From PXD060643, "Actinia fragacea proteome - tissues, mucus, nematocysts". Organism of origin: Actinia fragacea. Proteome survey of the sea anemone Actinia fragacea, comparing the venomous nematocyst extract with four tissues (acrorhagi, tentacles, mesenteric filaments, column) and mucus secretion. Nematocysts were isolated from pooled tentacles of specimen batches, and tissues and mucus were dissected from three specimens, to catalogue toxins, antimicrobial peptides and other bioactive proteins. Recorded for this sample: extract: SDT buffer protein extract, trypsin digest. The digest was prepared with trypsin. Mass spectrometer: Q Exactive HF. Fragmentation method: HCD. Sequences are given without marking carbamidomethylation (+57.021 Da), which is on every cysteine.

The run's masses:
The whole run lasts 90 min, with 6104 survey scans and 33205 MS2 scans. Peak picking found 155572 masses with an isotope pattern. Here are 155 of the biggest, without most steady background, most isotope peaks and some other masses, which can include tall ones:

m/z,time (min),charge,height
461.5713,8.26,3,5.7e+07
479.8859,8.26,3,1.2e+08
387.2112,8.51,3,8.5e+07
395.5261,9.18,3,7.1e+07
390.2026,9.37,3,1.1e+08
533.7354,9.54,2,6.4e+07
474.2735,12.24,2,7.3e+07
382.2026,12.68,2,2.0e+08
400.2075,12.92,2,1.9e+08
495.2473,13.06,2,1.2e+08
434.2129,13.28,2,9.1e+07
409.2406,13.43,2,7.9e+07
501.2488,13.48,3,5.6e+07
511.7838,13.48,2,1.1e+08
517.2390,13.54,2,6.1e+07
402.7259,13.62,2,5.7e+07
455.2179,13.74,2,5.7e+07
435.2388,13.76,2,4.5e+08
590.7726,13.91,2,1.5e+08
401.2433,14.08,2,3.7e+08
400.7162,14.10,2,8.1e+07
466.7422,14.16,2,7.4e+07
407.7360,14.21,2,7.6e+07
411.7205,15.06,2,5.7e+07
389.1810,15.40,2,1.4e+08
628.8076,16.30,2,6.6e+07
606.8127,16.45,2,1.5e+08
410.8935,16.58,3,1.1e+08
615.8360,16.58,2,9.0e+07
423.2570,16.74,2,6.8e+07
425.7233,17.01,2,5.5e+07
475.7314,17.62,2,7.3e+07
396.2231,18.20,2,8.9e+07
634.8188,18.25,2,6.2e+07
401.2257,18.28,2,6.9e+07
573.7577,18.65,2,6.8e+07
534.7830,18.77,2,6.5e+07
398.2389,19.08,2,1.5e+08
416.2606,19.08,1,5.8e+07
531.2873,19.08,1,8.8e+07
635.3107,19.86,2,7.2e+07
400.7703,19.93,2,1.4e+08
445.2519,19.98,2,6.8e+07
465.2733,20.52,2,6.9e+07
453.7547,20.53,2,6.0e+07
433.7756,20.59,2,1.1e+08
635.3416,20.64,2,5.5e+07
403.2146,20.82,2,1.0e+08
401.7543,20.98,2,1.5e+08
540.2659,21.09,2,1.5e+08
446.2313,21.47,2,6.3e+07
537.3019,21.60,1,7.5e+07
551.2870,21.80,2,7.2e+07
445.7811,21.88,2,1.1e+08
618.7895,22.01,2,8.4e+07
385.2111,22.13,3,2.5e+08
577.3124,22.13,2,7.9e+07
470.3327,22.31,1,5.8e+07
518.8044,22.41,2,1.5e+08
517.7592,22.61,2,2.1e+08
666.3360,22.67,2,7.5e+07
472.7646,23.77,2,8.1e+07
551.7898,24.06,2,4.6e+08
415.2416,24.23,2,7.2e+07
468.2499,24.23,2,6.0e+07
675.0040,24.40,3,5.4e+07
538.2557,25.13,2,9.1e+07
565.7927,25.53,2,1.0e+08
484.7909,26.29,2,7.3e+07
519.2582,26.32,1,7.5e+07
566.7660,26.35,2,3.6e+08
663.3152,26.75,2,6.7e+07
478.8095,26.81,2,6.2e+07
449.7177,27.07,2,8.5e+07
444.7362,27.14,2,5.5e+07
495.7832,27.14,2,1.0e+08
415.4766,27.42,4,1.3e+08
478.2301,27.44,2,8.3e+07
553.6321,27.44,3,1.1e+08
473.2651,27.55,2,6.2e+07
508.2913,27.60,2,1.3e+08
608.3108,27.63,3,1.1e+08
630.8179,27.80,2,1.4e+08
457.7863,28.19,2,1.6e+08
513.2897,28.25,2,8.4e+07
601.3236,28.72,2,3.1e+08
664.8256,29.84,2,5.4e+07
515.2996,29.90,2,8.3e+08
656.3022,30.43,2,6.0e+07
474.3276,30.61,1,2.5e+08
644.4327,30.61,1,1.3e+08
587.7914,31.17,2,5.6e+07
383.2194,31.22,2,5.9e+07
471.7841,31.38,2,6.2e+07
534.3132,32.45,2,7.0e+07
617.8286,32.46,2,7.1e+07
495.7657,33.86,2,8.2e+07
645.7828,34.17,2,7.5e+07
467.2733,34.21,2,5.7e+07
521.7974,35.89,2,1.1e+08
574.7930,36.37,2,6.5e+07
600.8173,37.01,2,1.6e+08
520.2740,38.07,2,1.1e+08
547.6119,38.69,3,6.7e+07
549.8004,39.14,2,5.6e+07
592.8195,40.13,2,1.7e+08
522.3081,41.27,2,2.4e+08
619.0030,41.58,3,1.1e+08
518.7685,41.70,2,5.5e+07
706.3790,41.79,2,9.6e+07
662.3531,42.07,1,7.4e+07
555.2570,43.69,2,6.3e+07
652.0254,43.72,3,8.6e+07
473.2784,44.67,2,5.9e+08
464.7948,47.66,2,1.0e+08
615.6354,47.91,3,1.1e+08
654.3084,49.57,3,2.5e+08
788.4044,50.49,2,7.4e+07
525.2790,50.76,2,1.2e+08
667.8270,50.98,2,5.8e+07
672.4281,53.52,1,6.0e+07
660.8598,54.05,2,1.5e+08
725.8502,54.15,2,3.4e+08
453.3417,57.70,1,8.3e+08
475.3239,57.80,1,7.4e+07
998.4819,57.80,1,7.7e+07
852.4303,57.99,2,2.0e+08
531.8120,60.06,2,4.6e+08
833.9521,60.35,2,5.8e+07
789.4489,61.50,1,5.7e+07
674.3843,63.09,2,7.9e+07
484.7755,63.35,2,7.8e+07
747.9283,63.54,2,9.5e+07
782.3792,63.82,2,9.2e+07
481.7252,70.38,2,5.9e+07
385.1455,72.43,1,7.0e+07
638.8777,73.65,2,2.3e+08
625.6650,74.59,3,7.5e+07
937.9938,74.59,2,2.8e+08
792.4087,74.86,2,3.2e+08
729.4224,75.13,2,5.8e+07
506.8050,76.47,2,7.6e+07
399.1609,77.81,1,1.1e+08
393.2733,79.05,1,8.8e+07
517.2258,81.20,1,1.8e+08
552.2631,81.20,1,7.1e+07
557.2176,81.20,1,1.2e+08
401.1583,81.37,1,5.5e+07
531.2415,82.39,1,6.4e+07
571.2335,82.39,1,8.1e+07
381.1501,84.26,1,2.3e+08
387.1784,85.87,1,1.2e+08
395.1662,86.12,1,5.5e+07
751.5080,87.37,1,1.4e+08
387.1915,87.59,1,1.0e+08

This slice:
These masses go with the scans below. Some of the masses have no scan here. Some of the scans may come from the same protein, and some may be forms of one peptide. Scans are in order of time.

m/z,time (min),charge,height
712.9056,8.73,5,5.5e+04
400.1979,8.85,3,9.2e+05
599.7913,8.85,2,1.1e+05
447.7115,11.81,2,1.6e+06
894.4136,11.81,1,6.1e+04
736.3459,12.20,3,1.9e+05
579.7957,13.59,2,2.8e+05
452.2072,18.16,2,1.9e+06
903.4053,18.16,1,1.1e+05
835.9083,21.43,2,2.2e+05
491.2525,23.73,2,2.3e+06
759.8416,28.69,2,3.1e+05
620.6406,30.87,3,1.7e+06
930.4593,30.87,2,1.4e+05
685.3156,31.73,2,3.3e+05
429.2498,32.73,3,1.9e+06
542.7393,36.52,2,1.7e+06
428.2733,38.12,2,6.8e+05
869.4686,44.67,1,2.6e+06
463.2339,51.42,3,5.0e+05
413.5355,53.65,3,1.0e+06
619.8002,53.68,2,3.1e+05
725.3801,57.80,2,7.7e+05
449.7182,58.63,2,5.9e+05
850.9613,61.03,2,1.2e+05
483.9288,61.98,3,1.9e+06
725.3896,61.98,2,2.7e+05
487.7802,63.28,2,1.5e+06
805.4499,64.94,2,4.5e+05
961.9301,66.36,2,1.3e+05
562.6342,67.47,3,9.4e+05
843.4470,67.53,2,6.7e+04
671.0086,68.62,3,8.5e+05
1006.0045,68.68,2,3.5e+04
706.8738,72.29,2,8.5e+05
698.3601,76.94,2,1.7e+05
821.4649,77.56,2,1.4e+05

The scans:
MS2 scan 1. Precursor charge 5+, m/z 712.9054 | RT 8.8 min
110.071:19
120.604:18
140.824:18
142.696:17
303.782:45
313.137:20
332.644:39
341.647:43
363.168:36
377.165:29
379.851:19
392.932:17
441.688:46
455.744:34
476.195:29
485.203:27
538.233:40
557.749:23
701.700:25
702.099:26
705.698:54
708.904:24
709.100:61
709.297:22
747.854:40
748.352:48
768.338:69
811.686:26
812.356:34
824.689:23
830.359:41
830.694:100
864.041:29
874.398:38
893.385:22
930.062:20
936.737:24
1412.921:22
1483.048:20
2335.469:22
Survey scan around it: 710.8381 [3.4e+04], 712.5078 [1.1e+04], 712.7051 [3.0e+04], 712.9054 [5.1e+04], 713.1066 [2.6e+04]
Ions assigned:
- 455.744: y(7)^2
- 748.352: y(13)^2
- 874.398: y(15)^2
- 811.686: y(21)^3
- 830.694: y(22)^3
- 893.385: y(24)^3
- 538.233: b(4)
- 313.137: b(5)^2
- 341.647: b(6)^2
- 377.165: b(7)^2
- 441.688: b(8)^2
- 485.203: b(9)^2
- 332.644: b(6)-H2O^2
- 476.195: b(9)-H2O^2
- 709.100: prec-H2O^5
- 709.297: prec-NH3^5
- 110.071: imm. H
Peptide call: RDEHSGAESTGEGQQQDHDGSPNN[+0.9840]DQEQRPPR via the M+1 peak
Conf.: 35%
Close rivals: RDEHSGAESTGEGQQQDHDGSPN[+0.9840]NDQEQRPPR via the M+1 peak - 30%; RDEHSGAESTGEGQQ[+0.9840]QDHDGSPNNDQEQRPPR via the M+1 peak - 5%; RDEHSGAESTGEGQ[+0.9840]QQDHDGSPNNDQEQRPPR via the M+1 peak - 5%

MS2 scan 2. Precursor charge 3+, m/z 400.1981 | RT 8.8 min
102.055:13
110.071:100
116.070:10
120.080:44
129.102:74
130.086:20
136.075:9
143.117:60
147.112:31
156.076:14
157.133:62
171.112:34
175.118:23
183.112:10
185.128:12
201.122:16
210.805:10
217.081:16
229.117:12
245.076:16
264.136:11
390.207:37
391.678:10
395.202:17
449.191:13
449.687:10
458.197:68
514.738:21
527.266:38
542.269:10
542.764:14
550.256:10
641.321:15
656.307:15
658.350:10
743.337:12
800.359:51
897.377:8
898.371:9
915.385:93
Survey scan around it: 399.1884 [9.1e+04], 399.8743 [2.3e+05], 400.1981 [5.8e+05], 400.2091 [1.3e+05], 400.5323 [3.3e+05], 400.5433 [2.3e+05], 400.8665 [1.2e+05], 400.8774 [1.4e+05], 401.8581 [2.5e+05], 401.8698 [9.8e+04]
Ions assigned:
- 175.118: y(1)
- 390.207: y(3)
- 527.266: y(4)
- 264.136: y(4)^2
- 656.307: y(5)
- 743.337: y(6)
- 800.359: y(7)
- 915.385: y(8)
- 458.197: y(8)^2
- 514.738: y(9)^2
- 550.256: y(10)^2
- 171.112: b(2)
- 391.678: y(7)-H2O^2
- 897.377: y(8)-H2O
- 449.191: y(8)-H2O^2
- 449.687: y(8)-NH3^2
- 143.117: a(2)
- 157.133: AI-CO internal
- 185.128: AI internal
- 201.122: ID-CO internal
- 217.081: SE internal
- 229.117: ID internal
- 102.055: imm. E
- 110.071: imm. H
Peptide call: VAIDGSEHSQR
Conf.: 99%

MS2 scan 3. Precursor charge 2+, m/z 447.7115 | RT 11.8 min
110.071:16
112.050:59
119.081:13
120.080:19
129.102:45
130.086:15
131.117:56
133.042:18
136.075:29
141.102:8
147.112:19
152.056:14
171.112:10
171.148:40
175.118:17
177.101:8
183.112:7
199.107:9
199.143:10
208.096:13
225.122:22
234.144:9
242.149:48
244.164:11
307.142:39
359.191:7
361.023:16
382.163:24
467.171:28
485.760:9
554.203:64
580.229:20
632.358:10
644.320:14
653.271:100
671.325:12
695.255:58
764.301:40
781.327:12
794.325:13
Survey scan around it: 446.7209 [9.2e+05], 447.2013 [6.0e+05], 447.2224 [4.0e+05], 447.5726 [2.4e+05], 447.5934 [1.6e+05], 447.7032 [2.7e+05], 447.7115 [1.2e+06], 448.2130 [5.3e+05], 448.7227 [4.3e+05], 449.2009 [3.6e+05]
Ions assigned:
- 147.112: y(1)
- 307.142: y(2)
- 467.171: y(3)
- 554.203: y(4)
- 653.271: y(5)
- 781.327: y(6)
- 242.149: b(2)
- 129.102: y(1)-H2O
- 130.086: y(1)-NH3
- 764.301: y(6)-NH3
- 382.163: y(6)-H2O^2
- 225.122: b(2)-NH3
- 133.042: imm. C(cam)
Peptide call: LQVSCCK
Conf.: 99%

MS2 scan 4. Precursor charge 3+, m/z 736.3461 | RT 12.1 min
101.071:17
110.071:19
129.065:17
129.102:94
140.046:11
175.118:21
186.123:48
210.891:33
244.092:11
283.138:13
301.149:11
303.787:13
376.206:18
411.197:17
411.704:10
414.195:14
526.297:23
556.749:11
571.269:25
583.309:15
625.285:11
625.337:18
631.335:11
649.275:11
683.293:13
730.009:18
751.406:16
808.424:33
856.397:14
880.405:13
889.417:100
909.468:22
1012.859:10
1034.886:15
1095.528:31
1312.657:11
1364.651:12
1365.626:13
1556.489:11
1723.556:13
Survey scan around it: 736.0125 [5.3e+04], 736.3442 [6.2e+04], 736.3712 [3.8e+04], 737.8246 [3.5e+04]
Ions assigned: none made
Peptide call: unidentified

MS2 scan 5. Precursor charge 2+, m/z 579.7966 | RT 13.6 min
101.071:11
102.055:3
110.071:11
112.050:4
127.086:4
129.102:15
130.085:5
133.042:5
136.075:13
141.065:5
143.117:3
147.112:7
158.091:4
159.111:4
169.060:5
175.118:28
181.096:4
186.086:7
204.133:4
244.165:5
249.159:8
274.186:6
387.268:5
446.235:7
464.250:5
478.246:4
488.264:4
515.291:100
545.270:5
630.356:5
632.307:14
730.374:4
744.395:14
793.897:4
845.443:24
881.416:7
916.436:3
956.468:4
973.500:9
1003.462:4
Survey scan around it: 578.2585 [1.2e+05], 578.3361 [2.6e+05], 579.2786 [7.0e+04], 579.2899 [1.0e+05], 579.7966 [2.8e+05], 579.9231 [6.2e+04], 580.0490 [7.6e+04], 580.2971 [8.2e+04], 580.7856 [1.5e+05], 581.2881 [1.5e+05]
Ions assigned:
- 175.118: y(1)
- 274.186: y(2)
- 387.268: y(3)
- 630.356: y(5)
- 744.395: y(6)
- 845.443: y(7)
- 973.500: y(8)
- 186.086: b(2)
- 956.468: y(8)-NH3
- 478.246: y(8)-H2O^2
- 169.060: b(2)-NH3
- 158.091: a(2)
- 101.071: imm. Q
- 102.055: imm. E
Peptide call: ANQTNNELVR
Conf.: 99%

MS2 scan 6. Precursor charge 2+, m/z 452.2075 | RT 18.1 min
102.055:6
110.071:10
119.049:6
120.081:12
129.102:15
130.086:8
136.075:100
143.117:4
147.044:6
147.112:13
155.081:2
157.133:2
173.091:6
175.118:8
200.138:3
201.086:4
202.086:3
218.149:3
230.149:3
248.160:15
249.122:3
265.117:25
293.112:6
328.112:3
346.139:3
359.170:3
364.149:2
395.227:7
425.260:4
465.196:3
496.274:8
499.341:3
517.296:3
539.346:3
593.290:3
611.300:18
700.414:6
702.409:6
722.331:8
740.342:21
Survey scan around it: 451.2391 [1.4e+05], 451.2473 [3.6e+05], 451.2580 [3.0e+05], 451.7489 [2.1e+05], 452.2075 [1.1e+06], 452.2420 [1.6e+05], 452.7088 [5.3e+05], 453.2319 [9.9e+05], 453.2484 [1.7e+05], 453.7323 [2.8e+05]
Ions assigned:
- 147.112: y(1)
- 248.160: y(2)
- 395.227: y(3)
- 496.274: y(4)
- 611.300: y(5)
- 740.342: y(6)
- 293.112: b(2)
- 129.102: y(1)-H2O
- 130.086: y(1)-NH3
- 230.149: y(2)-H2O
- 593.290: y(5)-H2O
- 722.331: y(6)-H2O
- 265.117: a(2)
- 249.122: TF internal
- 346.139: DTF-H2O internal
- 364.149: DTF internal
- 465.196: DTFT internal
- 102.055: imm. E
- 120.081: imm. F
- 136.075: imm. Y
Peptide call: YEDTFTK
Conf.: 99%

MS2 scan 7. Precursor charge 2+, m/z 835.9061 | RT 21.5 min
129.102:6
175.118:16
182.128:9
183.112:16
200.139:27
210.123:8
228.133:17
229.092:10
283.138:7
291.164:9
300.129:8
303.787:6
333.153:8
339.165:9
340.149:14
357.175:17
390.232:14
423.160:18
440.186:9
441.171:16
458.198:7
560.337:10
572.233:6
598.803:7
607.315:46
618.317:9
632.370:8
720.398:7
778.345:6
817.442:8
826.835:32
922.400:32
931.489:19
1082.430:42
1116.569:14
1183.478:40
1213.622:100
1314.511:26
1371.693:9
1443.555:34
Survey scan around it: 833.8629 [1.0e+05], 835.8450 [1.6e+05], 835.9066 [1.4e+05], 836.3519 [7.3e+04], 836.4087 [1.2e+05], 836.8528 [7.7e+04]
Ions assigned:
- 175.118: y(1)
- 632.370: y(6)
- 817.442: y(8)
- 931.489: y(10)
- 1116.569: y(12)
- 1213.622: y(13)
- 607.315: y(13)^2
- 1371.693: y(15)
- 229.092: b(3)
- 300.129: b(4)
- 458.198: b(6)
- 598.803: y(13)-NH3^2
- 440.186: b(6)-H2O
- 441.171: b(6)-NH3
- 283.138: PGQ internal
Peptide call: GGNAGTPGQGGNAGSVTLR
Conf.: 90%

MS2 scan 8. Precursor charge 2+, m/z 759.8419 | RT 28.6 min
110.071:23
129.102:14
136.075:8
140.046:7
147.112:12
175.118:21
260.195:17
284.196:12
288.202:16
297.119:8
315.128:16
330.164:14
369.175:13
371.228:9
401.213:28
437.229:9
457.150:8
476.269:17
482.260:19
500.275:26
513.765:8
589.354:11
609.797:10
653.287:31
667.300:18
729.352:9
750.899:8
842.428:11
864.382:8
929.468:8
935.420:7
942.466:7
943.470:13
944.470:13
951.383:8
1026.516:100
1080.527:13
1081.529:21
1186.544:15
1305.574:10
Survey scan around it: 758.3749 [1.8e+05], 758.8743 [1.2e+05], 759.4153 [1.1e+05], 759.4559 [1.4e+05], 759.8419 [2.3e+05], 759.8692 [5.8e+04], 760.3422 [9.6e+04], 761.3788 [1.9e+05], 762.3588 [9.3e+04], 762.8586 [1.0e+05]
Ions assigned:
- 175.118: y(1)
- 401.213: y(3)
- 500.275: y(4)
- 729.352: y(6)
- 842.428: y(7)
- 929.468: y(8)
- 1026.516: y(9)
- 513.765: y(9)^2
- 1186.544: y(10)
- 315.128: b(4)-H2O
Peptide call: SGSTCPSLNDVPER
Conf.: 99%

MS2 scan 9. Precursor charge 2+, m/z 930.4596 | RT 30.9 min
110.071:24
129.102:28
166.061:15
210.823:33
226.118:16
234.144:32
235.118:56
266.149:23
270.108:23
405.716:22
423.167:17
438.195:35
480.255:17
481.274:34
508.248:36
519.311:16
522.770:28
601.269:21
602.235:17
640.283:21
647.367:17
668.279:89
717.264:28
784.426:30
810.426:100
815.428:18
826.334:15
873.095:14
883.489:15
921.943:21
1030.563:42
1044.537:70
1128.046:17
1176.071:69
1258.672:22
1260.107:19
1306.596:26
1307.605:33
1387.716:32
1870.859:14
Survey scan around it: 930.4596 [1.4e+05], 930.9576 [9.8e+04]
Ions assigned:
- 234.144: y(2)
- 519.311: y(5)
- 647.367: y(6)
- 784.426: y(7)
- 883.489: y(8)
- 1030.563: y(9)
- 1258.672: y(11)
- 1387.716: y(12)
- 815.428: y(14)^2
- 602.235: b(5)
- 717.264: b(6)
- 129.102: y(1)-H2O
- 921.943: prec-NH3^2
- 110.071: imm. H
Peptide call: DDNKEDIFVHQTAISK
Conf.: 99%

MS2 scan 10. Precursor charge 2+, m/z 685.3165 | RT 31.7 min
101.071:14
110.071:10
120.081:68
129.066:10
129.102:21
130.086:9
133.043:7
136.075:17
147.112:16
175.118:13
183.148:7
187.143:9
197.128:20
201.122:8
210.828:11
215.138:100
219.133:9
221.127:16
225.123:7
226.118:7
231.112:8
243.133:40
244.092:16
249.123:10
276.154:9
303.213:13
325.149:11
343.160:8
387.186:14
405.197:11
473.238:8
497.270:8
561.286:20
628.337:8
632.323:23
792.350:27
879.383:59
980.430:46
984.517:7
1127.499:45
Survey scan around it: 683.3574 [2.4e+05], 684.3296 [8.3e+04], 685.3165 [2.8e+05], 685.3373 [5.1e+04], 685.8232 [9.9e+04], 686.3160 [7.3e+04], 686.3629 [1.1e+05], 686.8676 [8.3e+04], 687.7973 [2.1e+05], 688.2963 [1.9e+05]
Ions assigned:
- 147.112: y(1)
- 276.154: y(2)
- 405.197: y(3)
- 561.286: y(5)
- 632.323: y(6)
- 792.350: y(7)
- 879.383: y(8)
- 980.430: y(9)
- 1127.499: y(10)
- 243.133: b(2)
- 129.102: y(1)-H2O
- 130.086: y(1)-NH3
- 387.186: y(3)-H2O
- 225.123: b(2)-H2O
- 473.238: b(4)-H2O
- 215.138: a(2)
- 101.071: AG-CO internal
- 129.066: AG internal
- 221.127: FT-CO internal
- 231.112: FT-H2O internal
- 249.123: FT internal
- 120.081: imm. F
- 133.043: imm. C(cam)
Peptide call: EIFTSCAGVEEK
Conf.: 99%

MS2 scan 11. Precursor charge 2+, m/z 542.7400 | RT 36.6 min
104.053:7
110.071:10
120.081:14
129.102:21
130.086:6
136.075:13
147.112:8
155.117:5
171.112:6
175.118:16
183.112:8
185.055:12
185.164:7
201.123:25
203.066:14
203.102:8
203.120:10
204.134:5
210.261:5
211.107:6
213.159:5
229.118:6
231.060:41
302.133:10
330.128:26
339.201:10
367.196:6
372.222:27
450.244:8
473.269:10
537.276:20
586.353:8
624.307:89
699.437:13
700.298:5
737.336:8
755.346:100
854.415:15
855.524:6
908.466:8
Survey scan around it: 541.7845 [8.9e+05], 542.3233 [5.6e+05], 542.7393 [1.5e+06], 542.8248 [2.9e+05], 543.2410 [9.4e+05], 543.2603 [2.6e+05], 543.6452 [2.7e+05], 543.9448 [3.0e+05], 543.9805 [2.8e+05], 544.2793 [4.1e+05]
Ions assigned:
- 175.118: y(1)
- 450.244: y(3)
- 537.276: y(4)
- 624.307: y(5)
- 755.346: y(6)
- 854.415: y(7)
- 231.060: b(2)
- 330.128: b(3)
- 737.336: y(6)-H2O
- 203.066: a(2)
- 302.133: a(3)
- 104.053: imm. M
- 120.081: imm. F
Peptide call: DDVMSSFQR
Conf.: 99%

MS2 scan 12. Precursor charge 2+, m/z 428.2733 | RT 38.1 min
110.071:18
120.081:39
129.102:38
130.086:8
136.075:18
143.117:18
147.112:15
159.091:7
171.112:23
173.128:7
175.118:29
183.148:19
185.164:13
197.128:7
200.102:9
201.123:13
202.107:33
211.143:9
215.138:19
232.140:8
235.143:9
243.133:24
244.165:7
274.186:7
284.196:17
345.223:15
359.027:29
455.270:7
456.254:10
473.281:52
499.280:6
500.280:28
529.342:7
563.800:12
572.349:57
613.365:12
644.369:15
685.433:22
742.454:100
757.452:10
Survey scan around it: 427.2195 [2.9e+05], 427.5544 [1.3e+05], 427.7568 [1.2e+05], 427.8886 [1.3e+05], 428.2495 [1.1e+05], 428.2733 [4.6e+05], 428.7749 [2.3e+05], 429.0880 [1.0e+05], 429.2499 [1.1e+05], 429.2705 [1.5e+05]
Ions assigned:
- 175.118: y(1)
- 232.140: y(2)
- 345.223: y(3)
- 473.281: y(4)
- 572.349: y(5)
- 685.433: y(6)
- 742.454: y(7)
- 171.112: b(2)
- 284.196: b(3)
- 455.270: y(4)-H2O
- 456.254: y(4)-NH3
- 143.117: a(2)
Peptide call: IGLVQIGR
Conf.: 99%

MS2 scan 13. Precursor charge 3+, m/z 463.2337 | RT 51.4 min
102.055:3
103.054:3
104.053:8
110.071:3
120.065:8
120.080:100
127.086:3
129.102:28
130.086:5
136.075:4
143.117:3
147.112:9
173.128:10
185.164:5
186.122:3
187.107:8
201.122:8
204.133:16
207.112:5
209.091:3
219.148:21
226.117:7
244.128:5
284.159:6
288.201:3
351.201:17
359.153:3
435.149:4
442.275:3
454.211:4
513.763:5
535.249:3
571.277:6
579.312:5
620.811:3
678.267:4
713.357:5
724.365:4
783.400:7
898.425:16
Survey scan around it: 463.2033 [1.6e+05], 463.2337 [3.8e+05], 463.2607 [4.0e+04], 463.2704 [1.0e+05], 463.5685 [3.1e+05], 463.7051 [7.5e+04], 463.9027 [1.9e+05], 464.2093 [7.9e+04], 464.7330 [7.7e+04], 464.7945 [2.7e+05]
Ions assigned:
- 147.112: y(1)
- 204.133: y(2)
- 351.201: y(3)
- 579.312: y(5)
- 783.400: y(7)
- 898.425: y(8)
- 513.763: y(9)^2
- 571.277: y(10)^2
- 620.811: y(11)^2
- 129.102: y(1)-H2O
- 130.086: y(1)-NH3
- 186.122: y(2)-H2O
- 187.107: y(2)-NH3
- 219.148: a(2)
- 244.128: DK internal
- 359.153: DKD internal
- 435.149: DGFD internal
- 120.080: imm. F
Peptide call: FVDKDGFDIFGK
Conf.: 99%

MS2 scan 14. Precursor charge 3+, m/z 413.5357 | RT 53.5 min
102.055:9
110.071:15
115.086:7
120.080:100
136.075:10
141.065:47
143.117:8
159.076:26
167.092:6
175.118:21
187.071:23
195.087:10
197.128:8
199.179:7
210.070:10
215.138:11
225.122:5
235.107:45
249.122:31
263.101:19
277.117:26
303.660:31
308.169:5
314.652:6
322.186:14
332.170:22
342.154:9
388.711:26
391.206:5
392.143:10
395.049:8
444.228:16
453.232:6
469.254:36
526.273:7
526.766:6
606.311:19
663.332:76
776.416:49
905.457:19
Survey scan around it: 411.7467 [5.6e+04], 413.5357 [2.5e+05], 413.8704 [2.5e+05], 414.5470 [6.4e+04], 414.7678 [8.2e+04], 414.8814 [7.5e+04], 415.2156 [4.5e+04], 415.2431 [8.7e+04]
Ions assigned:
- 175.118: y(1)
- 322.186: y(2)
- 469.254: y(3)
- 606.311: y(4)
- 303.660: y(4)^2
- 663.332: y(5)
- 332.170: y(5)^2
- 776.416: y(6)
- 388.711: y(6)^2
- 905.457: y(7)
- 453.232: y(7)^2
- 526.766: y(8)^2
- 187.071: b(2)
- 444.228: y(7)-H2O^2
- 159.076: a(2)
- 167.092: GH-CO internal
- 195.087: GH internal
- 235.107: DF-CO internal
- 249.122: FE-CO internal
- 263.101: DF internal
- 277.117: FE internal
- 308.169: IGH internal
- 342.154: GHF internal
- 392.143: DFE internal
- 102.055: imm. E
- 110.071: imm. H
- 120.080: imm. F
Peptide call: ADFEIGHFFR
Conf.: 99%

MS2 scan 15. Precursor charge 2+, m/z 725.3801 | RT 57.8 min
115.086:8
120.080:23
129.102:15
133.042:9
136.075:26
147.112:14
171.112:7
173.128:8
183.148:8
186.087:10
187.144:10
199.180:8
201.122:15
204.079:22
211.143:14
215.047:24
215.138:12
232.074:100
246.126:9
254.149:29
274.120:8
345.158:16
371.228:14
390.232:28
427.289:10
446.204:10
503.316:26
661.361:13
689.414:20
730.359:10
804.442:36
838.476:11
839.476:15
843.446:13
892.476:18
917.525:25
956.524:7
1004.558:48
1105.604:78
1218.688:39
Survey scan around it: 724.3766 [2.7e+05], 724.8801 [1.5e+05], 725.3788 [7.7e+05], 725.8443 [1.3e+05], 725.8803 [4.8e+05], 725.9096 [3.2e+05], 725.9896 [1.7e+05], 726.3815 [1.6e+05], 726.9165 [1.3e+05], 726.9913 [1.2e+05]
Ions assigned:
- 147.112: y(1)
- 390.232: y(4)
- 503.316: y(5)
- 689.414: y(7)
- 804.442: y(8)
- 917.525: y(9)
- 1004.558: y(10)
- 1105.604: y(11)
- 1218.688: y(12)
- 232.074: b(2)
- 345.158: b(3)
- 446.204: b(4)
- 129.102: y(1)-H2O
- 204.079: a(2)
- 171.112: IG internal
- 173.128: SL-CO internal
- 187.144: LT-CO internal
- 201.122: SL internal
- 215.138: LT internal
- 246.126: CL-CO internal
- 274.120: CL internal
- 133.042: imm. C(cam)
Peptide call: ACLTSLDSVIGSVK
Conf.: 99%

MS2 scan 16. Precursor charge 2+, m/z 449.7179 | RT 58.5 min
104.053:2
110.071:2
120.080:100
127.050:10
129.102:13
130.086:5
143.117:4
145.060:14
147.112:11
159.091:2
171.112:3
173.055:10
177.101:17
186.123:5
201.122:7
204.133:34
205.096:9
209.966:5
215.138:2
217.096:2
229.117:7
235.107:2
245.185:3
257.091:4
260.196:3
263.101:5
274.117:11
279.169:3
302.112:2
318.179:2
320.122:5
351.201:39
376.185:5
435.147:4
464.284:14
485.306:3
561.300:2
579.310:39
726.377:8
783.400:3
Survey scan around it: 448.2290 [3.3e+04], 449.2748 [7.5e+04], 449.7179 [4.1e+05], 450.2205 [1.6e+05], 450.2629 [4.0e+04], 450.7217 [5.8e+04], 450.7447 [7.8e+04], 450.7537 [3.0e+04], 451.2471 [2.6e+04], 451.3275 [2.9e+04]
Against scan 13, the neutral mass is about 489.26 Da lighter. Recurring here: scan 13's y(1), y(2), y(3), y(5) and y(7).
Ions assigned:
- 147.112: y(1)
- 204.133: y(2)
- 351.201: y(3)
- 464.284: y(4)
- 579.310: y(5)
- 726.377: y(6)
- 783.400: y(7)
- 173.055: b(2)
- 320.122: b(3)
- 435.147: b(4)
- 129.102: y(1)-H2O
- 130.086: y(1)-NH3
- 186.123: y(2)-H2O
- 561.300: y(5)-H2O
- 302.112: b(3)-H2O
- 145.060: a(2)
- 177.101: GF-CO internal
- 201.122: DI-CO internal
- 205.096: GF internal
- 229.117: DI internal
- 235.107: FD-CO internal
- 263.101: FD internal
- 318.179: IFG internal
- 376.185: FDI internal
- 120.080: imm. F
Peptide call: DGFDIFGK
Conf.: 99%

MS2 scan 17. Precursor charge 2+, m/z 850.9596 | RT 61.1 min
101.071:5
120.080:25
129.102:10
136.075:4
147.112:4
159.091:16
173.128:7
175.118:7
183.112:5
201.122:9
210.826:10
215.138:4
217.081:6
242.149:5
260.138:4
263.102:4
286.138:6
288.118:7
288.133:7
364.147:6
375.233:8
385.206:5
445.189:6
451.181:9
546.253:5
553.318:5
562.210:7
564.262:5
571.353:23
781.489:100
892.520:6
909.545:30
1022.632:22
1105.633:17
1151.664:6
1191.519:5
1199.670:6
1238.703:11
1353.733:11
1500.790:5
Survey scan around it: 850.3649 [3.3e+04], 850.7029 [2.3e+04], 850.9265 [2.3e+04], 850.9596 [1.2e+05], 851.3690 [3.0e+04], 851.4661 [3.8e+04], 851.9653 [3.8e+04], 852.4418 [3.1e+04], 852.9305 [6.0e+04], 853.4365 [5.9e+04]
Ions assigned:
- 175.118: y(1)
- 375.233: y(3)
- 571.353: y(5)
- 781.489: y(7)
- 909.545: y(8)
- 1022.632: y(9)
- 1151.664: y(10)
- 1238.703: y(11)
- 1353.733: y(12)
- 1500.790: y(13)
- 201.122: b(2)
- 892.520: y(8)-NH3
- 183.112: b(2)-H2O
- 173.128: a(2)
- 217.081: SE internal
- 242.149: LQ internal
- 263.102: FD internal
- 364.147: TFD internal
- 445.189: DSEL internal
- 451.181: TFDS internal
- 101.071: imm. Q
- 120.080: imm. F
Peptide call: VTFDSELQPLPVTVR
Conf.: 99%

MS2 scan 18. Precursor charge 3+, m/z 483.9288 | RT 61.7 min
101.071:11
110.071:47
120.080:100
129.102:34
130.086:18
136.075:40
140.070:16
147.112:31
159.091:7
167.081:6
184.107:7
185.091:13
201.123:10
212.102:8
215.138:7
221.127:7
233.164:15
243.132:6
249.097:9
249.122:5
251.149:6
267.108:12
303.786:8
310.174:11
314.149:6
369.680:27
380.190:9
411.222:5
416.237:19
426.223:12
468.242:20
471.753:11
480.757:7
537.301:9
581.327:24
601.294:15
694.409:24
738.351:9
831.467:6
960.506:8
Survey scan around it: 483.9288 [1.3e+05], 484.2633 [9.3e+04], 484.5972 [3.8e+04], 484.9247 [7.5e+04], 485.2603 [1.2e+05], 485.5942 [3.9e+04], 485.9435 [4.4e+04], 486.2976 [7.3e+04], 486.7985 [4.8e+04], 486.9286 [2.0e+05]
Ions assigned:
- 147.112: y(1)
- 310.174: y(2)
- 411.222: y(3)
- 468.242: y(4)
- 581.327: y(5)
- 694.409: y(6)
- 831.467: y(7)
- 416.237: y(7)^2
- 960.506: y(8)
- 480.757: y(8)^2
- 537.301: y(9)^2
- 129.102: y(1)-H2O
- 130.086: y(1)-NH3
- 471.753: y(8)-H2O^2
- 212.102: b(2)-H2O
- 601.294: b(5)-H2O
- 738.351: b(6)-H2O
- 369.680: b(6)-H2O^2
- 426.223: b(7)-H2O^2
- 101.071: a(1)
- 215.138: LE-CO internal
- 221.127: TF-CO internal
- 243.132: LE internal
- 249.097: EH-H2O internal
- 249.122: TF internal
- 251.149: HL internal
- 267.108: EH internal
- 380.190: LEH internal
- 110.071: imm. H
- 120.080: imm. F
- 136.075: imm. Y
Peptide call: QTFLEHLLGTYK
Conf.: 99%

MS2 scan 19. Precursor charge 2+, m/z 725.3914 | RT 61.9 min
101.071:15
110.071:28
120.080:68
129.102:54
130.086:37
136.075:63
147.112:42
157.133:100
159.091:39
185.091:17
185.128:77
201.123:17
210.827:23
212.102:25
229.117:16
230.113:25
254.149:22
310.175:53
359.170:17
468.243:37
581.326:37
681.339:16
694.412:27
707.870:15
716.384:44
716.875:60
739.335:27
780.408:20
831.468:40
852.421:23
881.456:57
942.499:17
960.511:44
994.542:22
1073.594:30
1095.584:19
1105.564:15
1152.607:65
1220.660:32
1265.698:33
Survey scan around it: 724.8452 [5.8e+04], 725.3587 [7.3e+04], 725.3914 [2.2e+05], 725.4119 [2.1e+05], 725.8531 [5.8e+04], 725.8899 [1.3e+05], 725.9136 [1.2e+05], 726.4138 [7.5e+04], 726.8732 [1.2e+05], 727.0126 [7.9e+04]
Same neutral mass as scan 18, in a different charge state and at about the same time. Shared peaks include scan 18's y(1), y(2), y(4), y(5), y(6), y(7) and y(8).
Ions assigned:
- 147.112: y(1)
- 310.175: y(2)
- 468.243: y(4)
- 581.326: y(5)
- 694.412: y(6)
- 831.468: y(7)
- 960.511: y(8)
- 1073.594: y(9)
- 1220.660: y(10)
- 230.113: b(2)
- 129.102: y(1)-H2O
- 130.086: y(1)-NH3
- 942.499: y(8)-H2O
- 212.102: b(2)-H2O
- 359.170: b(3)-H2O
- 739.335: b(6)-NH3
- 852.421: b(7)-NH3
- 101.071: a(1)
- 716.384: prec-H2O^2
- 716.875: prec-NH3^2
- 110.071: imm. H
- 120.080: imm. F
- 136.075: imm. Y
Peptide call: QTFLEHLLGTYK
Conf.: 99%

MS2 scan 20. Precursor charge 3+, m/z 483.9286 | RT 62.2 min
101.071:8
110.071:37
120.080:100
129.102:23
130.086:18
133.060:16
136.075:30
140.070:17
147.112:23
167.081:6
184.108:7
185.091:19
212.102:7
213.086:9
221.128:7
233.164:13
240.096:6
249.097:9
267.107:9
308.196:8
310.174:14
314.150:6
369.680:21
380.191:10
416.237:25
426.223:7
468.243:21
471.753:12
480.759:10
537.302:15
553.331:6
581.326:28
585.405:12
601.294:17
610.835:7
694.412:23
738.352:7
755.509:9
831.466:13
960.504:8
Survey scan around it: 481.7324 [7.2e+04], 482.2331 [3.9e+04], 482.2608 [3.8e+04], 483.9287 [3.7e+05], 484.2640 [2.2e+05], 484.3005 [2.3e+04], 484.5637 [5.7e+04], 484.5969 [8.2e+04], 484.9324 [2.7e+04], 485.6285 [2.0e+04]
The same precursor as scan 18. Recurring here: that scan's y(4), y(5), y(6), y(7), y(7)^2, y(8), y(8)^2 and y(9)^2.
Ions assigned:
- 147.112: y(1)
- 310.174: y(2)
- 468.243: y(4)
- 581.326: y(5)
- 694.412: y(6)
- 831.466: y(7)
- 416.237: y(7)^2
- 960.504: y(8)
- 480.759: y(8)^2
- 537.302: y(9)^2
- 610.835: y(10)^2
- 129.102: y(1)-H2O
- 130.086: y(1)-NH3
- 471.753: y(8)-H2O^2
- 212.102: b(2)-H2O
- 213.086: b(2)-NH3
- 601.294: b(5)-H2O
- 738.352: b(6)-H2O
- 369.680: b(6)-H2O^2
- 426.223: b(7)-H2O^2
- 101.071: a(1)
- 249.097: EH-H2O internal
- 267.107: EH internal
- 380.191: LEH internal
- 110.071: imm. H
- 120.080: imm. F
- 136.075: imm. Y
Peptide call: QTFLEHLLGTYK
Conf.: 99%

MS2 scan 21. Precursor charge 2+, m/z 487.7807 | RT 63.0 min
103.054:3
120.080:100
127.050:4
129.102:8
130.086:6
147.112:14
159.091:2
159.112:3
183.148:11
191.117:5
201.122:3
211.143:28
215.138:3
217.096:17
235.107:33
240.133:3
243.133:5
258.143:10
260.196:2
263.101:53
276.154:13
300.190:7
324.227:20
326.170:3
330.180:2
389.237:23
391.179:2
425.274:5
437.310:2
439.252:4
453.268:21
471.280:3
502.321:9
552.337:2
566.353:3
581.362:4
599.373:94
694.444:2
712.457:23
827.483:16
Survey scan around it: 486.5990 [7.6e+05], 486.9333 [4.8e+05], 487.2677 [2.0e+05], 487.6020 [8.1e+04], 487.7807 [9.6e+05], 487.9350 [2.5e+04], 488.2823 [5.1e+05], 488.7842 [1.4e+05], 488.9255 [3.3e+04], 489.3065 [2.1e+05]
Ions assigned:
- 147.112: y(1)
- 276.154: y(2)
- 389.237: y(3)
- 502.321: y(4)
- 599.373: y(5)
- 300.190: y(5)^2
- 712.457: y(6)
- 827.483: y(7)
- 263.101: b(2)
- 129.102: y(1)-H2O
- 130.086: y(1)-NH3
- 258.143: y(2)-H2O
- 581.362: y(5)-H2O
- 694.444: y(6)-H2O
- 235.107: a(2)
- 183.148: IP-CO internal
- 211.143: IP internal
- 215.138: LE-CO internal
- 243.133: LE internal
- 324.227: IPL internal
- 326.170: DIP internal
- 437.310: IPLL internal
- 439.252: DIPL internal
- 453.268: PLLE internal
- 120.080: imm. F
Peptide call: FDIPLLEK
Conf.: 99%

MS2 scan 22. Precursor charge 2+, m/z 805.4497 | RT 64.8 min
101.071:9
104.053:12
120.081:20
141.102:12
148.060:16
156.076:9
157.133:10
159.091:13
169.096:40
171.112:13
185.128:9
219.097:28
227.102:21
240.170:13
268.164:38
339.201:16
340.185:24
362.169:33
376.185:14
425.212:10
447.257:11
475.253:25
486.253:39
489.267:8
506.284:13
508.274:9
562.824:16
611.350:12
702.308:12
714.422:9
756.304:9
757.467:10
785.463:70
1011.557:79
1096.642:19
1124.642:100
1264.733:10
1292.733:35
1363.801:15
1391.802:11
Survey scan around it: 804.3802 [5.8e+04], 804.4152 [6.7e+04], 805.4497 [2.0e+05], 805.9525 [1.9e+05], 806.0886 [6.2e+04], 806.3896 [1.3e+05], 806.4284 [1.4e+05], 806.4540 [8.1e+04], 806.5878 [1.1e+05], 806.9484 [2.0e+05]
Ions assigned:
- 148.060: y(1)
- 219.097: y(2)
- 486.253: y(5)
- 714.422: b(6)
- 785.463: b(7)
- 1011.557: b(9)
- 506.284: b(9)^2
- 1124.642: b(10)
- 562.824: b(10)^2
- 611.350: b(11)^2
- 1292.733: b(12)
- 1391.802: b(13)
- 757.467: a(7)
- 1096.642: a(10)
- 1264.733: a(12)
- 1363.801: a(13)
- 141.102: AP-CO internal
- 157.133: LA-CO internal
- 169.096: AP internal
- 171.112: AV internal
- 185.128: LA internal
- 227.102: PE internal
- 268.164: PAV internal
- 339.201: PAVA internal
- 340.185: PEL internal
- 508.274: PELPA internal
- 120.081: imm. F
Peptide call: IRPSFLAPELPAVAE
Conf.: 99%

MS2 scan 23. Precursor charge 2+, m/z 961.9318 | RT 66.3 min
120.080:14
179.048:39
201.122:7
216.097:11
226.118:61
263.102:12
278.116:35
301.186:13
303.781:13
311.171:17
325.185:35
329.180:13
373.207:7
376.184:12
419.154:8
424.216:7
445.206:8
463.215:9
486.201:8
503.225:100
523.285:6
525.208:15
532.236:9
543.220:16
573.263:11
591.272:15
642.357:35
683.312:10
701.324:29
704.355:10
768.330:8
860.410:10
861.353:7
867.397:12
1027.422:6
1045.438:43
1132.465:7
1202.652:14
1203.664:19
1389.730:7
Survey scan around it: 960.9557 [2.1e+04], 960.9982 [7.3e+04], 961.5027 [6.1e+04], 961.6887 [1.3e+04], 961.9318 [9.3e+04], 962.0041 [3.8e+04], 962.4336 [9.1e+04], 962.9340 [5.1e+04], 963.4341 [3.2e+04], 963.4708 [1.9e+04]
Ions assigned:
- 179.048: y(1)
- 278.116: y(2)
- 503.225: y(4)
- 701.324: y(6)
- 861.353: y(7)
- 1045.438: y(9)
- 1132.465: y(10)
- 263.102: b(2)
- 376.184: b(3)
- 463.215: b(4)
- 591.272: b(5)
- 704.355: b(6)
- 486.201: y(4)-NH3
- 683.312: y(6)-H2O
- 1027.422: y(9)-H2O
- 445.206: b(4)-H2O
- 573.263: b(5)-H2O
- 860.410: b(8)-H2O
- 201.122: IS internal
- 216.097: SQ internal
- 226.118: PQ internal
- 311.171: ISQ-H2O internal
- 325.185: PQV internal
- 329.180: ISQ internal
- 424.216: PTPQ internal
- 523.285: PTPQV internal
- 543.220: PSCPT internal
- 120.080: imm. F
Peptide call: FDISQLSSPSCPTPQVC
Conf.: 99%

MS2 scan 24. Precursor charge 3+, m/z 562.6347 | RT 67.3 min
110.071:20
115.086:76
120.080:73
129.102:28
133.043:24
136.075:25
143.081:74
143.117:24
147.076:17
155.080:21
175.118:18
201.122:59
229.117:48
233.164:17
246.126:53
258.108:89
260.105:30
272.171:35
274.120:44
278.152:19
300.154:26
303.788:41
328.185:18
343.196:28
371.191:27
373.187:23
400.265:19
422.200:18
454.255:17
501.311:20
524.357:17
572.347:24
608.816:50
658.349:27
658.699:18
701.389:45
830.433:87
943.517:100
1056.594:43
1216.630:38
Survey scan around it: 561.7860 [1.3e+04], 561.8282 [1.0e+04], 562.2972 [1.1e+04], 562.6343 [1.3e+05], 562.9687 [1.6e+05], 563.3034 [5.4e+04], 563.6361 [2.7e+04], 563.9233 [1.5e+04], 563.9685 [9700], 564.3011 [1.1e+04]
Ions assigned:
- 175.118: y(1)
- 272.171: y(2)
- 400.265: y(3)
- 501.311: y(4)
- 572.347: y(5)
- 701.389: y(6)
- 830.433: y(7)
- 943.517: y(8)
- 1056.594: y(9)
- 1216.630: y(10)
- 608.816: y(10)^2
- 658.349: y(11)^2
- 143.081: b(2)
- 258.108: b(3)
- 371.191: b(4)
- 115.086: a(2)
- 343.196: a(4)
- 201.122: DL-CO internal
- 229.117: DL internal
- 246.126: CL-CO internal
- 260.105: VC internal
- 274.120: CL internal
- 300.154: ADL internal
- 328.185: DLV internal
- 373.187: LVC internal
- 133.043: imm. C(cam)
Peptide call: AADLVCLLEEATKPR
Conf.: 99%

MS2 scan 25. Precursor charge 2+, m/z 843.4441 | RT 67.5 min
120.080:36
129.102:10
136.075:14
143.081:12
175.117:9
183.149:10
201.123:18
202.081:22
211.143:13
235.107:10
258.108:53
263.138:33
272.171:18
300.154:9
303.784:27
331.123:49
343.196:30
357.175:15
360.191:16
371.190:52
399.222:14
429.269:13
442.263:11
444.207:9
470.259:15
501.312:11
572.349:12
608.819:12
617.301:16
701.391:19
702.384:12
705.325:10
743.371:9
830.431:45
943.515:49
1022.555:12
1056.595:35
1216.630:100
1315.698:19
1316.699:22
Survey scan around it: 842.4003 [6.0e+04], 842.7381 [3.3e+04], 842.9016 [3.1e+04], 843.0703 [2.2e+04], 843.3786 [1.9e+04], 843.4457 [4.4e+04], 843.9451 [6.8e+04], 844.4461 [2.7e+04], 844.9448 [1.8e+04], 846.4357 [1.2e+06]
Same neutral mass as scan 24, at another charge and at about the same time. The peaks in common include scan 24's y(4), y(5), y(6), y(7), y(8), y(9), y(10) and y(10)^2.
Ions assigned:
- 175.117: y(1)
- 272.171: y(2)
- 501.312: y(4)
- 572.349: y(5)
- 701.391: y(6)
- 830.431: y(7)
- 943.515: y(8)
- 1056.595: y(9)
- 1216.630: y(10)
- 608.819: y(10)^2
- 1315.698: y(11)
- 143.081: b(2)
- 258.108: b(3)
- 371.190: b(4)
- 470.259: b(5)
- 743.371: b(7)
- 343.196: a(4)
- 442.263: a(5)
- 300.154: ADL internal
- 399.222: ADLV internal
- 1316.699: y(11) M+1
Peptide call: AADLVCLLEEATKPR
Conf.: 99%

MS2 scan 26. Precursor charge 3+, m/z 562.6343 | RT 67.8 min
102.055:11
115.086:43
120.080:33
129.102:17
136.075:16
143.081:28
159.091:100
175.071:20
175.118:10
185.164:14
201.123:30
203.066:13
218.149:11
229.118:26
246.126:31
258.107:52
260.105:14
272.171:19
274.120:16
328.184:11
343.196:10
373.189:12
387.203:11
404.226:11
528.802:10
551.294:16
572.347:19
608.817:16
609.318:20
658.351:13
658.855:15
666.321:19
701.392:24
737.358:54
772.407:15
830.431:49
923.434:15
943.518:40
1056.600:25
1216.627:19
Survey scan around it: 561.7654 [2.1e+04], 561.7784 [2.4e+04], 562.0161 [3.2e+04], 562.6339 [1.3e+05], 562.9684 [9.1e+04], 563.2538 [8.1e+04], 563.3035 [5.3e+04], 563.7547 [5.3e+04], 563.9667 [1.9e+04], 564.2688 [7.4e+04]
Same precursor as scan 24. Shared peaks include scan 24's y(5), y(6), y(7), y(8), y(9), y(10), y(10)^2 and y(11)^2.
Ions assigned:
- 175.118: y(1)
- 272.171: y(2)
- 572.347: y(5)
- 701.392: y(6)
- 830.431: y(7)
- 943.518: y(8)
- 1056.600: y(9)
- 528.802: y(9)^2
- 1216.627: y(10)
- 608.817: y(10)^2
- 658.351: y(11)^2
- 772.407: y(13)^2
- 143.081: b(2)
- 258.107: b(3)
- 115.086: a(2)
- 201.123: DL-CO internal
- 229.118: DL internal
- 246.126: CL-CO internal
- 260.105: VC internal
- 274.120: CL internal
- 328.184: DLV internal
- 373.189: LVC internal
- 387.203: CLL internal
- 102.055: imm. E
- 609.318: y(10)^2 M+1
- 658.855: y(11)^2 M+1
Peptide call: AADLVCLLEEATKPR
Conf.: 99%

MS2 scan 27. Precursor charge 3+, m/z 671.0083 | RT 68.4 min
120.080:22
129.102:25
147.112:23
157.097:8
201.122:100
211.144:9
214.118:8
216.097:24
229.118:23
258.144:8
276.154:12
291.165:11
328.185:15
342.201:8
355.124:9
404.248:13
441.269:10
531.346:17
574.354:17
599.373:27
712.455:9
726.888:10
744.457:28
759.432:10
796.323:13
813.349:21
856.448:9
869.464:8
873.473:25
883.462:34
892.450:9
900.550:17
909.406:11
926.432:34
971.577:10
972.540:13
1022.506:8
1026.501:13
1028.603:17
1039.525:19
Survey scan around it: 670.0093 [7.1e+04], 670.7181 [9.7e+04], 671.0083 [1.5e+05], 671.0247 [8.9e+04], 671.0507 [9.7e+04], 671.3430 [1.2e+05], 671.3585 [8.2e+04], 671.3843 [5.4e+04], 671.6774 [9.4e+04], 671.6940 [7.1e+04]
Relative to scan 21, this peptide measures about 1036.46 Da heavier. The peaks in common include scan 21's y(1), y(2), y(5) and y(6).
Ions assigned:
- 147.112: y(1)
- 276.154: y(2)
- 599.373: y(5)
- 712.455: y(6)
- 726.888: y(13)^2
- 229.118: b(2)
- 129.102: y(1)-H2O
- 258.144: y(2)-H2O
- 201.122: a(2)
- 120.080: imm. F
Peptide call: DLDNTIGGHNFDIPLLEK
Conf.: 90%

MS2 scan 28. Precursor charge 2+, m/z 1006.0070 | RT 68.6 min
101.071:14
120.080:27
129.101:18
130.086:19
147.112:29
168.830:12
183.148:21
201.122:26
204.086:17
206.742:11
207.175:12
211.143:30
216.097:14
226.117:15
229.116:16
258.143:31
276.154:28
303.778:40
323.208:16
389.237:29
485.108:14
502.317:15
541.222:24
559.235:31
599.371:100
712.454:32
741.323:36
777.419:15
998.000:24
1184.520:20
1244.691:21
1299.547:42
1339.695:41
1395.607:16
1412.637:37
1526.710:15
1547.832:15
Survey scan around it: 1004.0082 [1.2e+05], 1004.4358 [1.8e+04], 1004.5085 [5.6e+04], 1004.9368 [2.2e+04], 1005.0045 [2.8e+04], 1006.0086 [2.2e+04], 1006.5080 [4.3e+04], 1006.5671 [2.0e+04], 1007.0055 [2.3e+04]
Same neutral mass as scan 27, at another charge and at about the same time. Recurring here: that scan's b(2), y(1), y(2), y(5) and y(6).
Ions assigned:
- 147.112: y(1)
- 276.154: y(2)
- 389.237: y(3)
- 502.317: y(4)
- 599.371: y(5)
- 712.454: y(6)
- 1339.695: y(12)
- 777.419: y(14)^2
- 229.116: b(2)
- 559.235: b(5)
- 1184.520: b(11)
- 1299.547: b(12)
- 1412.637: b(13)
- 129.101: y(1)-H2O
- 130.086: y(1)-NH3
- 258.143: y(2)-H2O
- 541.222: b(5)-H2O
- 1395.607: b(13)-NH3
- 201.122: a(2)
- 183.148: IP-CO internal
- 211.143: IP internal
- 216.097: NT internal
- 120.080: imm. F
Peptide call: DLDNTIGGHNFDIPLLEK
Conf.: 99%

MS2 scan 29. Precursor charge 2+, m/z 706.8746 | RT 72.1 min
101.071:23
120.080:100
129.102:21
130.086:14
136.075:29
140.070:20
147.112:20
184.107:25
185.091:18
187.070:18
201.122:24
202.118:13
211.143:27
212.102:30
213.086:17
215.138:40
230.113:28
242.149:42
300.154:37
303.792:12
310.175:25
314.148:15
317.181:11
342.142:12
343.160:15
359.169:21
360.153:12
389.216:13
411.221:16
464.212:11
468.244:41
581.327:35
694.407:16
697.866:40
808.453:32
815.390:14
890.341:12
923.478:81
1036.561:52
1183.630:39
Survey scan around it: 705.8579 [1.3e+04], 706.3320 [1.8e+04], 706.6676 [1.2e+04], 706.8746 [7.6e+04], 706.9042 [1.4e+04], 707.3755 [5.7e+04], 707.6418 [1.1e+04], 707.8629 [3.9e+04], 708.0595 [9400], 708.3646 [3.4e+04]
Ions assigned:
- 147.112: y(1)
- 310.175: y(2)
- 411.221: y(3)
- 468.244: y(4)
- 581.327: y(5)
- 694.407: y(6)
- 808.453: y(7)
- 923.478: y(8)
- 1036.561: y(9)
- 1183.630: y(10)
- 230.113: b(2)
- 129.102: y(1)-H2O
- 130.086: y(1)-NH3
- 212.102: b(2)-H2O
- 213.086: b(2)-NH3
- 359.169: b(3)-H2O
- 360.153: b(3)-NH3
- 815.390: b(7)-NH3
- 101.071: a(1)
- 202.118: a(2)
- 697.866: prec-H2O^2
- 343.160: LDN internal
- 120.080: imm. F
- 136.075: imm. Y
Peptide call: QTFLDNLLGTYK
Conf.: 99%

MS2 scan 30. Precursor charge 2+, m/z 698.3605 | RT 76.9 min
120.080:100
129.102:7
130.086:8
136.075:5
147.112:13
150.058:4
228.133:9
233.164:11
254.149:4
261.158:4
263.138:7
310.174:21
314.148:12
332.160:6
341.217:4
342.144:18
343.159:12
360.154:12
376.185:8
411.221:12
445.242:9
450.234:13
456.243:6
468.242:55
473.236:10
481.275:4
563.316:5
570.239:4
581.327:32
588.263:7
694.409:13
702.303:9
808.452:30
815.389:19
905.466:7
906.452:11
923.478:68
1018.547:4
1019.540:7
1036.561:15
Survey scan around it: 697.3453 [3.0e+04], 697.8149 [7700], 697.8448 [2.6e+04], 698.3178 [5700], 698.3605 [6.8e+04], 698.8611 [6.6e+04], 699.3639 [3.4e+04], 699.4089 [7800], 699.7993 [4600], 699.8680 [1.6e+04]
Relative to scan 29, the neutral mass is about 17.03 Da lighter. Recurring here: scan 29's y(2), y(3), y(4), y(5), y(6), y(7), y(8) and y(9).
Ions assigned:
- 147.112: y(1)
- 310.174: y(2)
- 411.221: y(3)
- 468.242: y(4)
- 581.327: y(5)
- 694.409: y(6)
- 808.452: y(7)
- 923.478: y(8)
- 1036.561: y(9)
- 360.154: b(3)
- 473.236: b(4)
- 588.263: b(5)
- 702.303: b(6)
- 815.389: b(7)
- 129.102: y(1)-H2O
- 130.086: y(1)-NH3
- 450.234: y(4)-H2O
- 563.316: y(5)-H2O
- 905.466: y(8)-H2O
- 906.452: y(8)-NH3
- 1018.547: y(9)-H2O
- 1019.540: y(9)-NH3
- 342.144: b(3)-H2O
- 332.160: a(3)
- 445.242: a(4)
- 228.133: NL internal
- 233.164: FL-CO internal
- 261.158: FL internal
- 341.217: NLL internal
- 343.159: LDN internal
- 376.185: FLD internal
- 456.243: LDNL internal
- 120.080: imm. F
- 136.075: imm. Y
Peptide call: [-17.0265]-QTFLDNLLGTYK
Conf.: 99%

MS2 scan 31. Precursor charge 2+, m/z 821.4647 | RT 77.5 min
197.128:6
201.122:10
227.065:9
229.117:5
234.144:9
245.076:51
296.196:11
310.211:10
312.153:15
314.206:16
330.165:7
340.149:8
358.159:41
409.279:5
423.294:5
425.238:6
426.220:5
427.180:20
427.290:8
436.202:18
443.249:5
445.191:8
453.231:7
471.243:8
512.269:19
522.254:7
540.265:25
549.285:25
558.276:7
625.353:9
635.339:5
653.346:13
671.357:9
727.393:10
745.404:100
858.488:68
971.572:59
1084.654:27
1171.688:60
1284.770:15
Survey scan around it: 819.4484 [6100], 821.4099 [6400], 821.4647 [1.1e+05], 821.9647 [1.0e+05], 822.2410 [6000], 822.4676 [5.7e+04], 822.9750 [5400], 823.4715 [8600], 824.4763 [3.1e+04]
Ions assigned:
- 234.144: y(2)
- 436.202: y(4)
- 549.285: y(5)
- 745.404: y(7)
- 858.488: y(8)
- 971.572: y(9)
- 1084.654: y(10)
- 1171.688: y(11)
- 1284.770: y(12)
- 245.076: b(2)
- 358.159: b(3)
- 471.243: b(4)
- 558.276: b(5)
- 671.357: b(6)
- 727.393: y(7)-H2O
- 227.065: b(2)-H2O
- 340.149: b(3)-H2O
- 453.231: b(4)-H2O
- 540.265: b(5)-H2O
- 653.346: b(6)-H2O
- 330.165: a(3)
- 443.249: a(4)
- 197.128: PV internal
- 201.122: LS internal
- 229.117: DI internal
- 296.196: ILS-H2O internal
- 310.211: LPV internal
- 314.206: ILS internal
- 423.294: ILPV internal
- 427.290: ILSL internal
- 512.269: PVLSD internal
Peptide call: EDILSLILPVLSDSK
Conf.: 99%

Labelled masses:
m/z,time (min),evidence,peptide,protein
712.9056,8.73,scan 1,RDEHSGAESTGEGQQQDHDGSPNN[+0.9840]DQEQRPPR via the M+1 peak (only a guess),"Y-box-binding protein 1-like (A0A6P8IMT1), if the peptide is right"
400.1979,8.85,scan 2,VAIDGSEHSQR,Uncharacterized protein LOC116289179 (A0A6P8H6A1)
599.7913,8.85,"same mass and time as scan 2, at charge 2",VAIDGSEHSQR,Uncharacterized protein LOC116289179 (A0A6P8H6A1)
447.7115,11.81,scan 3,LQVSCCK,Nucleosome assembly protein 1-like 1 (A0A6P8J4J7)
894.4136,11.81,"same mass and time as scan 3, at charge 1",LQVSCCK,Nucleosome assembly protein 1-like 1 (A0A6P8J4J7)
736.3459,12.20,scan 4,unassigned,-
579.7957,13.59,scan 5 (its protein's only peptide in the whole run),ANQTNNELVR,protein-tyrosine-phosphatase (A0A6P8ITU3) (rests on one peptide)
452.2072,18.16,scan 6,YEDTFTK,Uncharacterized protein LOC116296688 (A0A6P8HZ90)
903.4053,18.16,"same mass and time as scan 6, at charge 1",YEDTFTK,Uncharacterized protein LOC116296688 (A0A6P8HZ90)
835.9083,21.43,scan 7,GGNAGTPGQGGNAGSVTLR,a variant or close relative of Uncharacterized protein LOC116296688 (A0A6P8HZ90)
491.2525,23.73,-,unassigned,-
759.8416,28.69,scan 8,SGSTCPSLNDVPER,LOW QUALITY PROTEIN: A disintegrin and metalloproteinase with thrombospondin motifs 16-like (A0A6P8I2Y0)
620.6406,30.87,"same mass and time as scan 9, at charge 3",DDNKEDIFVHQTAISK,Y-box-binding protein 1-like (A0A6P8IMT1)
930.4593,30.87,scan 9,DDNKEDIFVHQTAISK,Y-box-binding protein 1-like (A0A6P8IMT1)
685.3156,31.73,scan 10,EIFTSCAGVEEK,26S proteasome non-ATPase regulatory subunit 2 (A0A6P8HCE6)
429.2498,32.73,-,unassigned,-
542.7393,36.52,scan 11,DDVMSSFQR,Uncharacterized protein LOC116296688 (A0A6P8HZ90)
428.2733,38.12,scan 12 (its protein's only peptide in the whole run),IGLVQIGR,Bardet-Biedl syndrome 7 protein homolog (A0A6P8IWU8) (rests on one peptide)
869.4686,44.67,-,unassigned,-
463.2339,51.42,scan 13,FVDKDGFDIFGK,Uncharacterized protein LOC116296688 (A0A6P8HZ90)
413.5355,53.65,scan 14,ADFEIGHFFR,Nucleosome assembly protein 1-like 1 (A0A6P8J4J7)
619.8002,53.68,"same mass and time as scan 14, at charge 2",ADFEIGHFFR,Nucleosome assembly protein 1-like 1 (A0A6P8J4J7)
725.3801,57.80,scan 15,ACLTSLDSVIGSVK,Uncharacterized protein LOC116296688 (A0A6P8HZ90)
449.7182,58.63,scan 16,DGFDIFGK,Uncharacterized protein LOC116296688 (A0A6P8HZ90)
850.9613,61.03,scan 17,VTFDSELQPLPVTVR,26S proteasome non-ATPase regulatory subunit 2 (A0A6P8HCE6)
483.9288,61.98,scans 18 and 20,QTFLEHLLGTYK,a variant or close relative of Uncharacterized protein LOC116296688 (A0A6P8HZ90)
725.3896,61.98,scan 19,QTFLEHLLGTYK,a variant or close relative of Uncharacterized protein LOC116296688 (A0A6P8HZ90)
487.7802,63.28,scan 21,FDIPLLEK,Uncharacterized protein LOC116296688 (A0A6P8HZ90)
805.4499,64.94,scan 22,IRPSFLAPELPAVAE,"Trifunctional enzyme subunit beta, mitochondrial (A0A6P8HB05)"
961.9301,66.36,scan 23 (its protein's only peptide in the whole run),FDISQLSSPSCPTPQVC,Choline transporter-like protein (A0A6P8J2K5) (rests on one peptide)
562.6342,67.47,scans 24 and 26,AADLVCLLEEATKPR,Uncharacterized protein LOC116296688 (A0A6P8HZ90)
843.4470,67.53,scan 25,AADLVCLLEEATKPR,Uncharacterized protein LOC116296688 (A0A6P8HZ90)
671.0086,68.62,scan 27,DLDNTIGGHNFDIPLLEK,Uncharacterized protein LOC116296688 (A0A6P8HZ90)
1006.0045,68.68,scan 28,DLDNTIGGHNFDIPLLEK,Uncharacterized protein LOC116296688 (A0A6P8HZ90)
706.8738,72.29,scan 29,QTFLDNLLGTYK,Uncharacterized protein LOC116296688 (A0A6P8HZ90)
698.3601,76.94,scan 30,[-17.0265]-QTFLDNLLGTYK,Uncharacterized protein LOC116296688 (A0A6P8HZ90)
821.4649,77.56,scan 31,EDILSLILPVLSDSK,26S proteasome non-ATPase regulatory subunit 2 (A0A6P8HCE6)

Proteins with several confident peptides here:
- Scans 3 and 14: 2 peptides of Nucleosome assembly protein 1-like 1 (LOC116308635, A0A6P8J4J7, Actinia tenebrosa). These scans cover residues 71-77 and 346-355 of its 414 residues.
- Scans 6, 7, 11, 13, 15, 16, 18, 19, 20, 21, 24, 25, 26, 27, 28, 29 and 30: 11 peptides of Uncharacterized protein LOC116296688 (LOC116296688, A0A6P8HZ90, Actinia tenebrosa) or of its close relatives.
- Scans 10, 17 and 31: 3 peptides of 26S proteasome non-ATPase regulatory subunit 2 (LOC116287649, A0A6P8HCE6, Actinia tenebrosa). These scans cover residues 266-277, 484-498 and 823-837 of its 904 residues.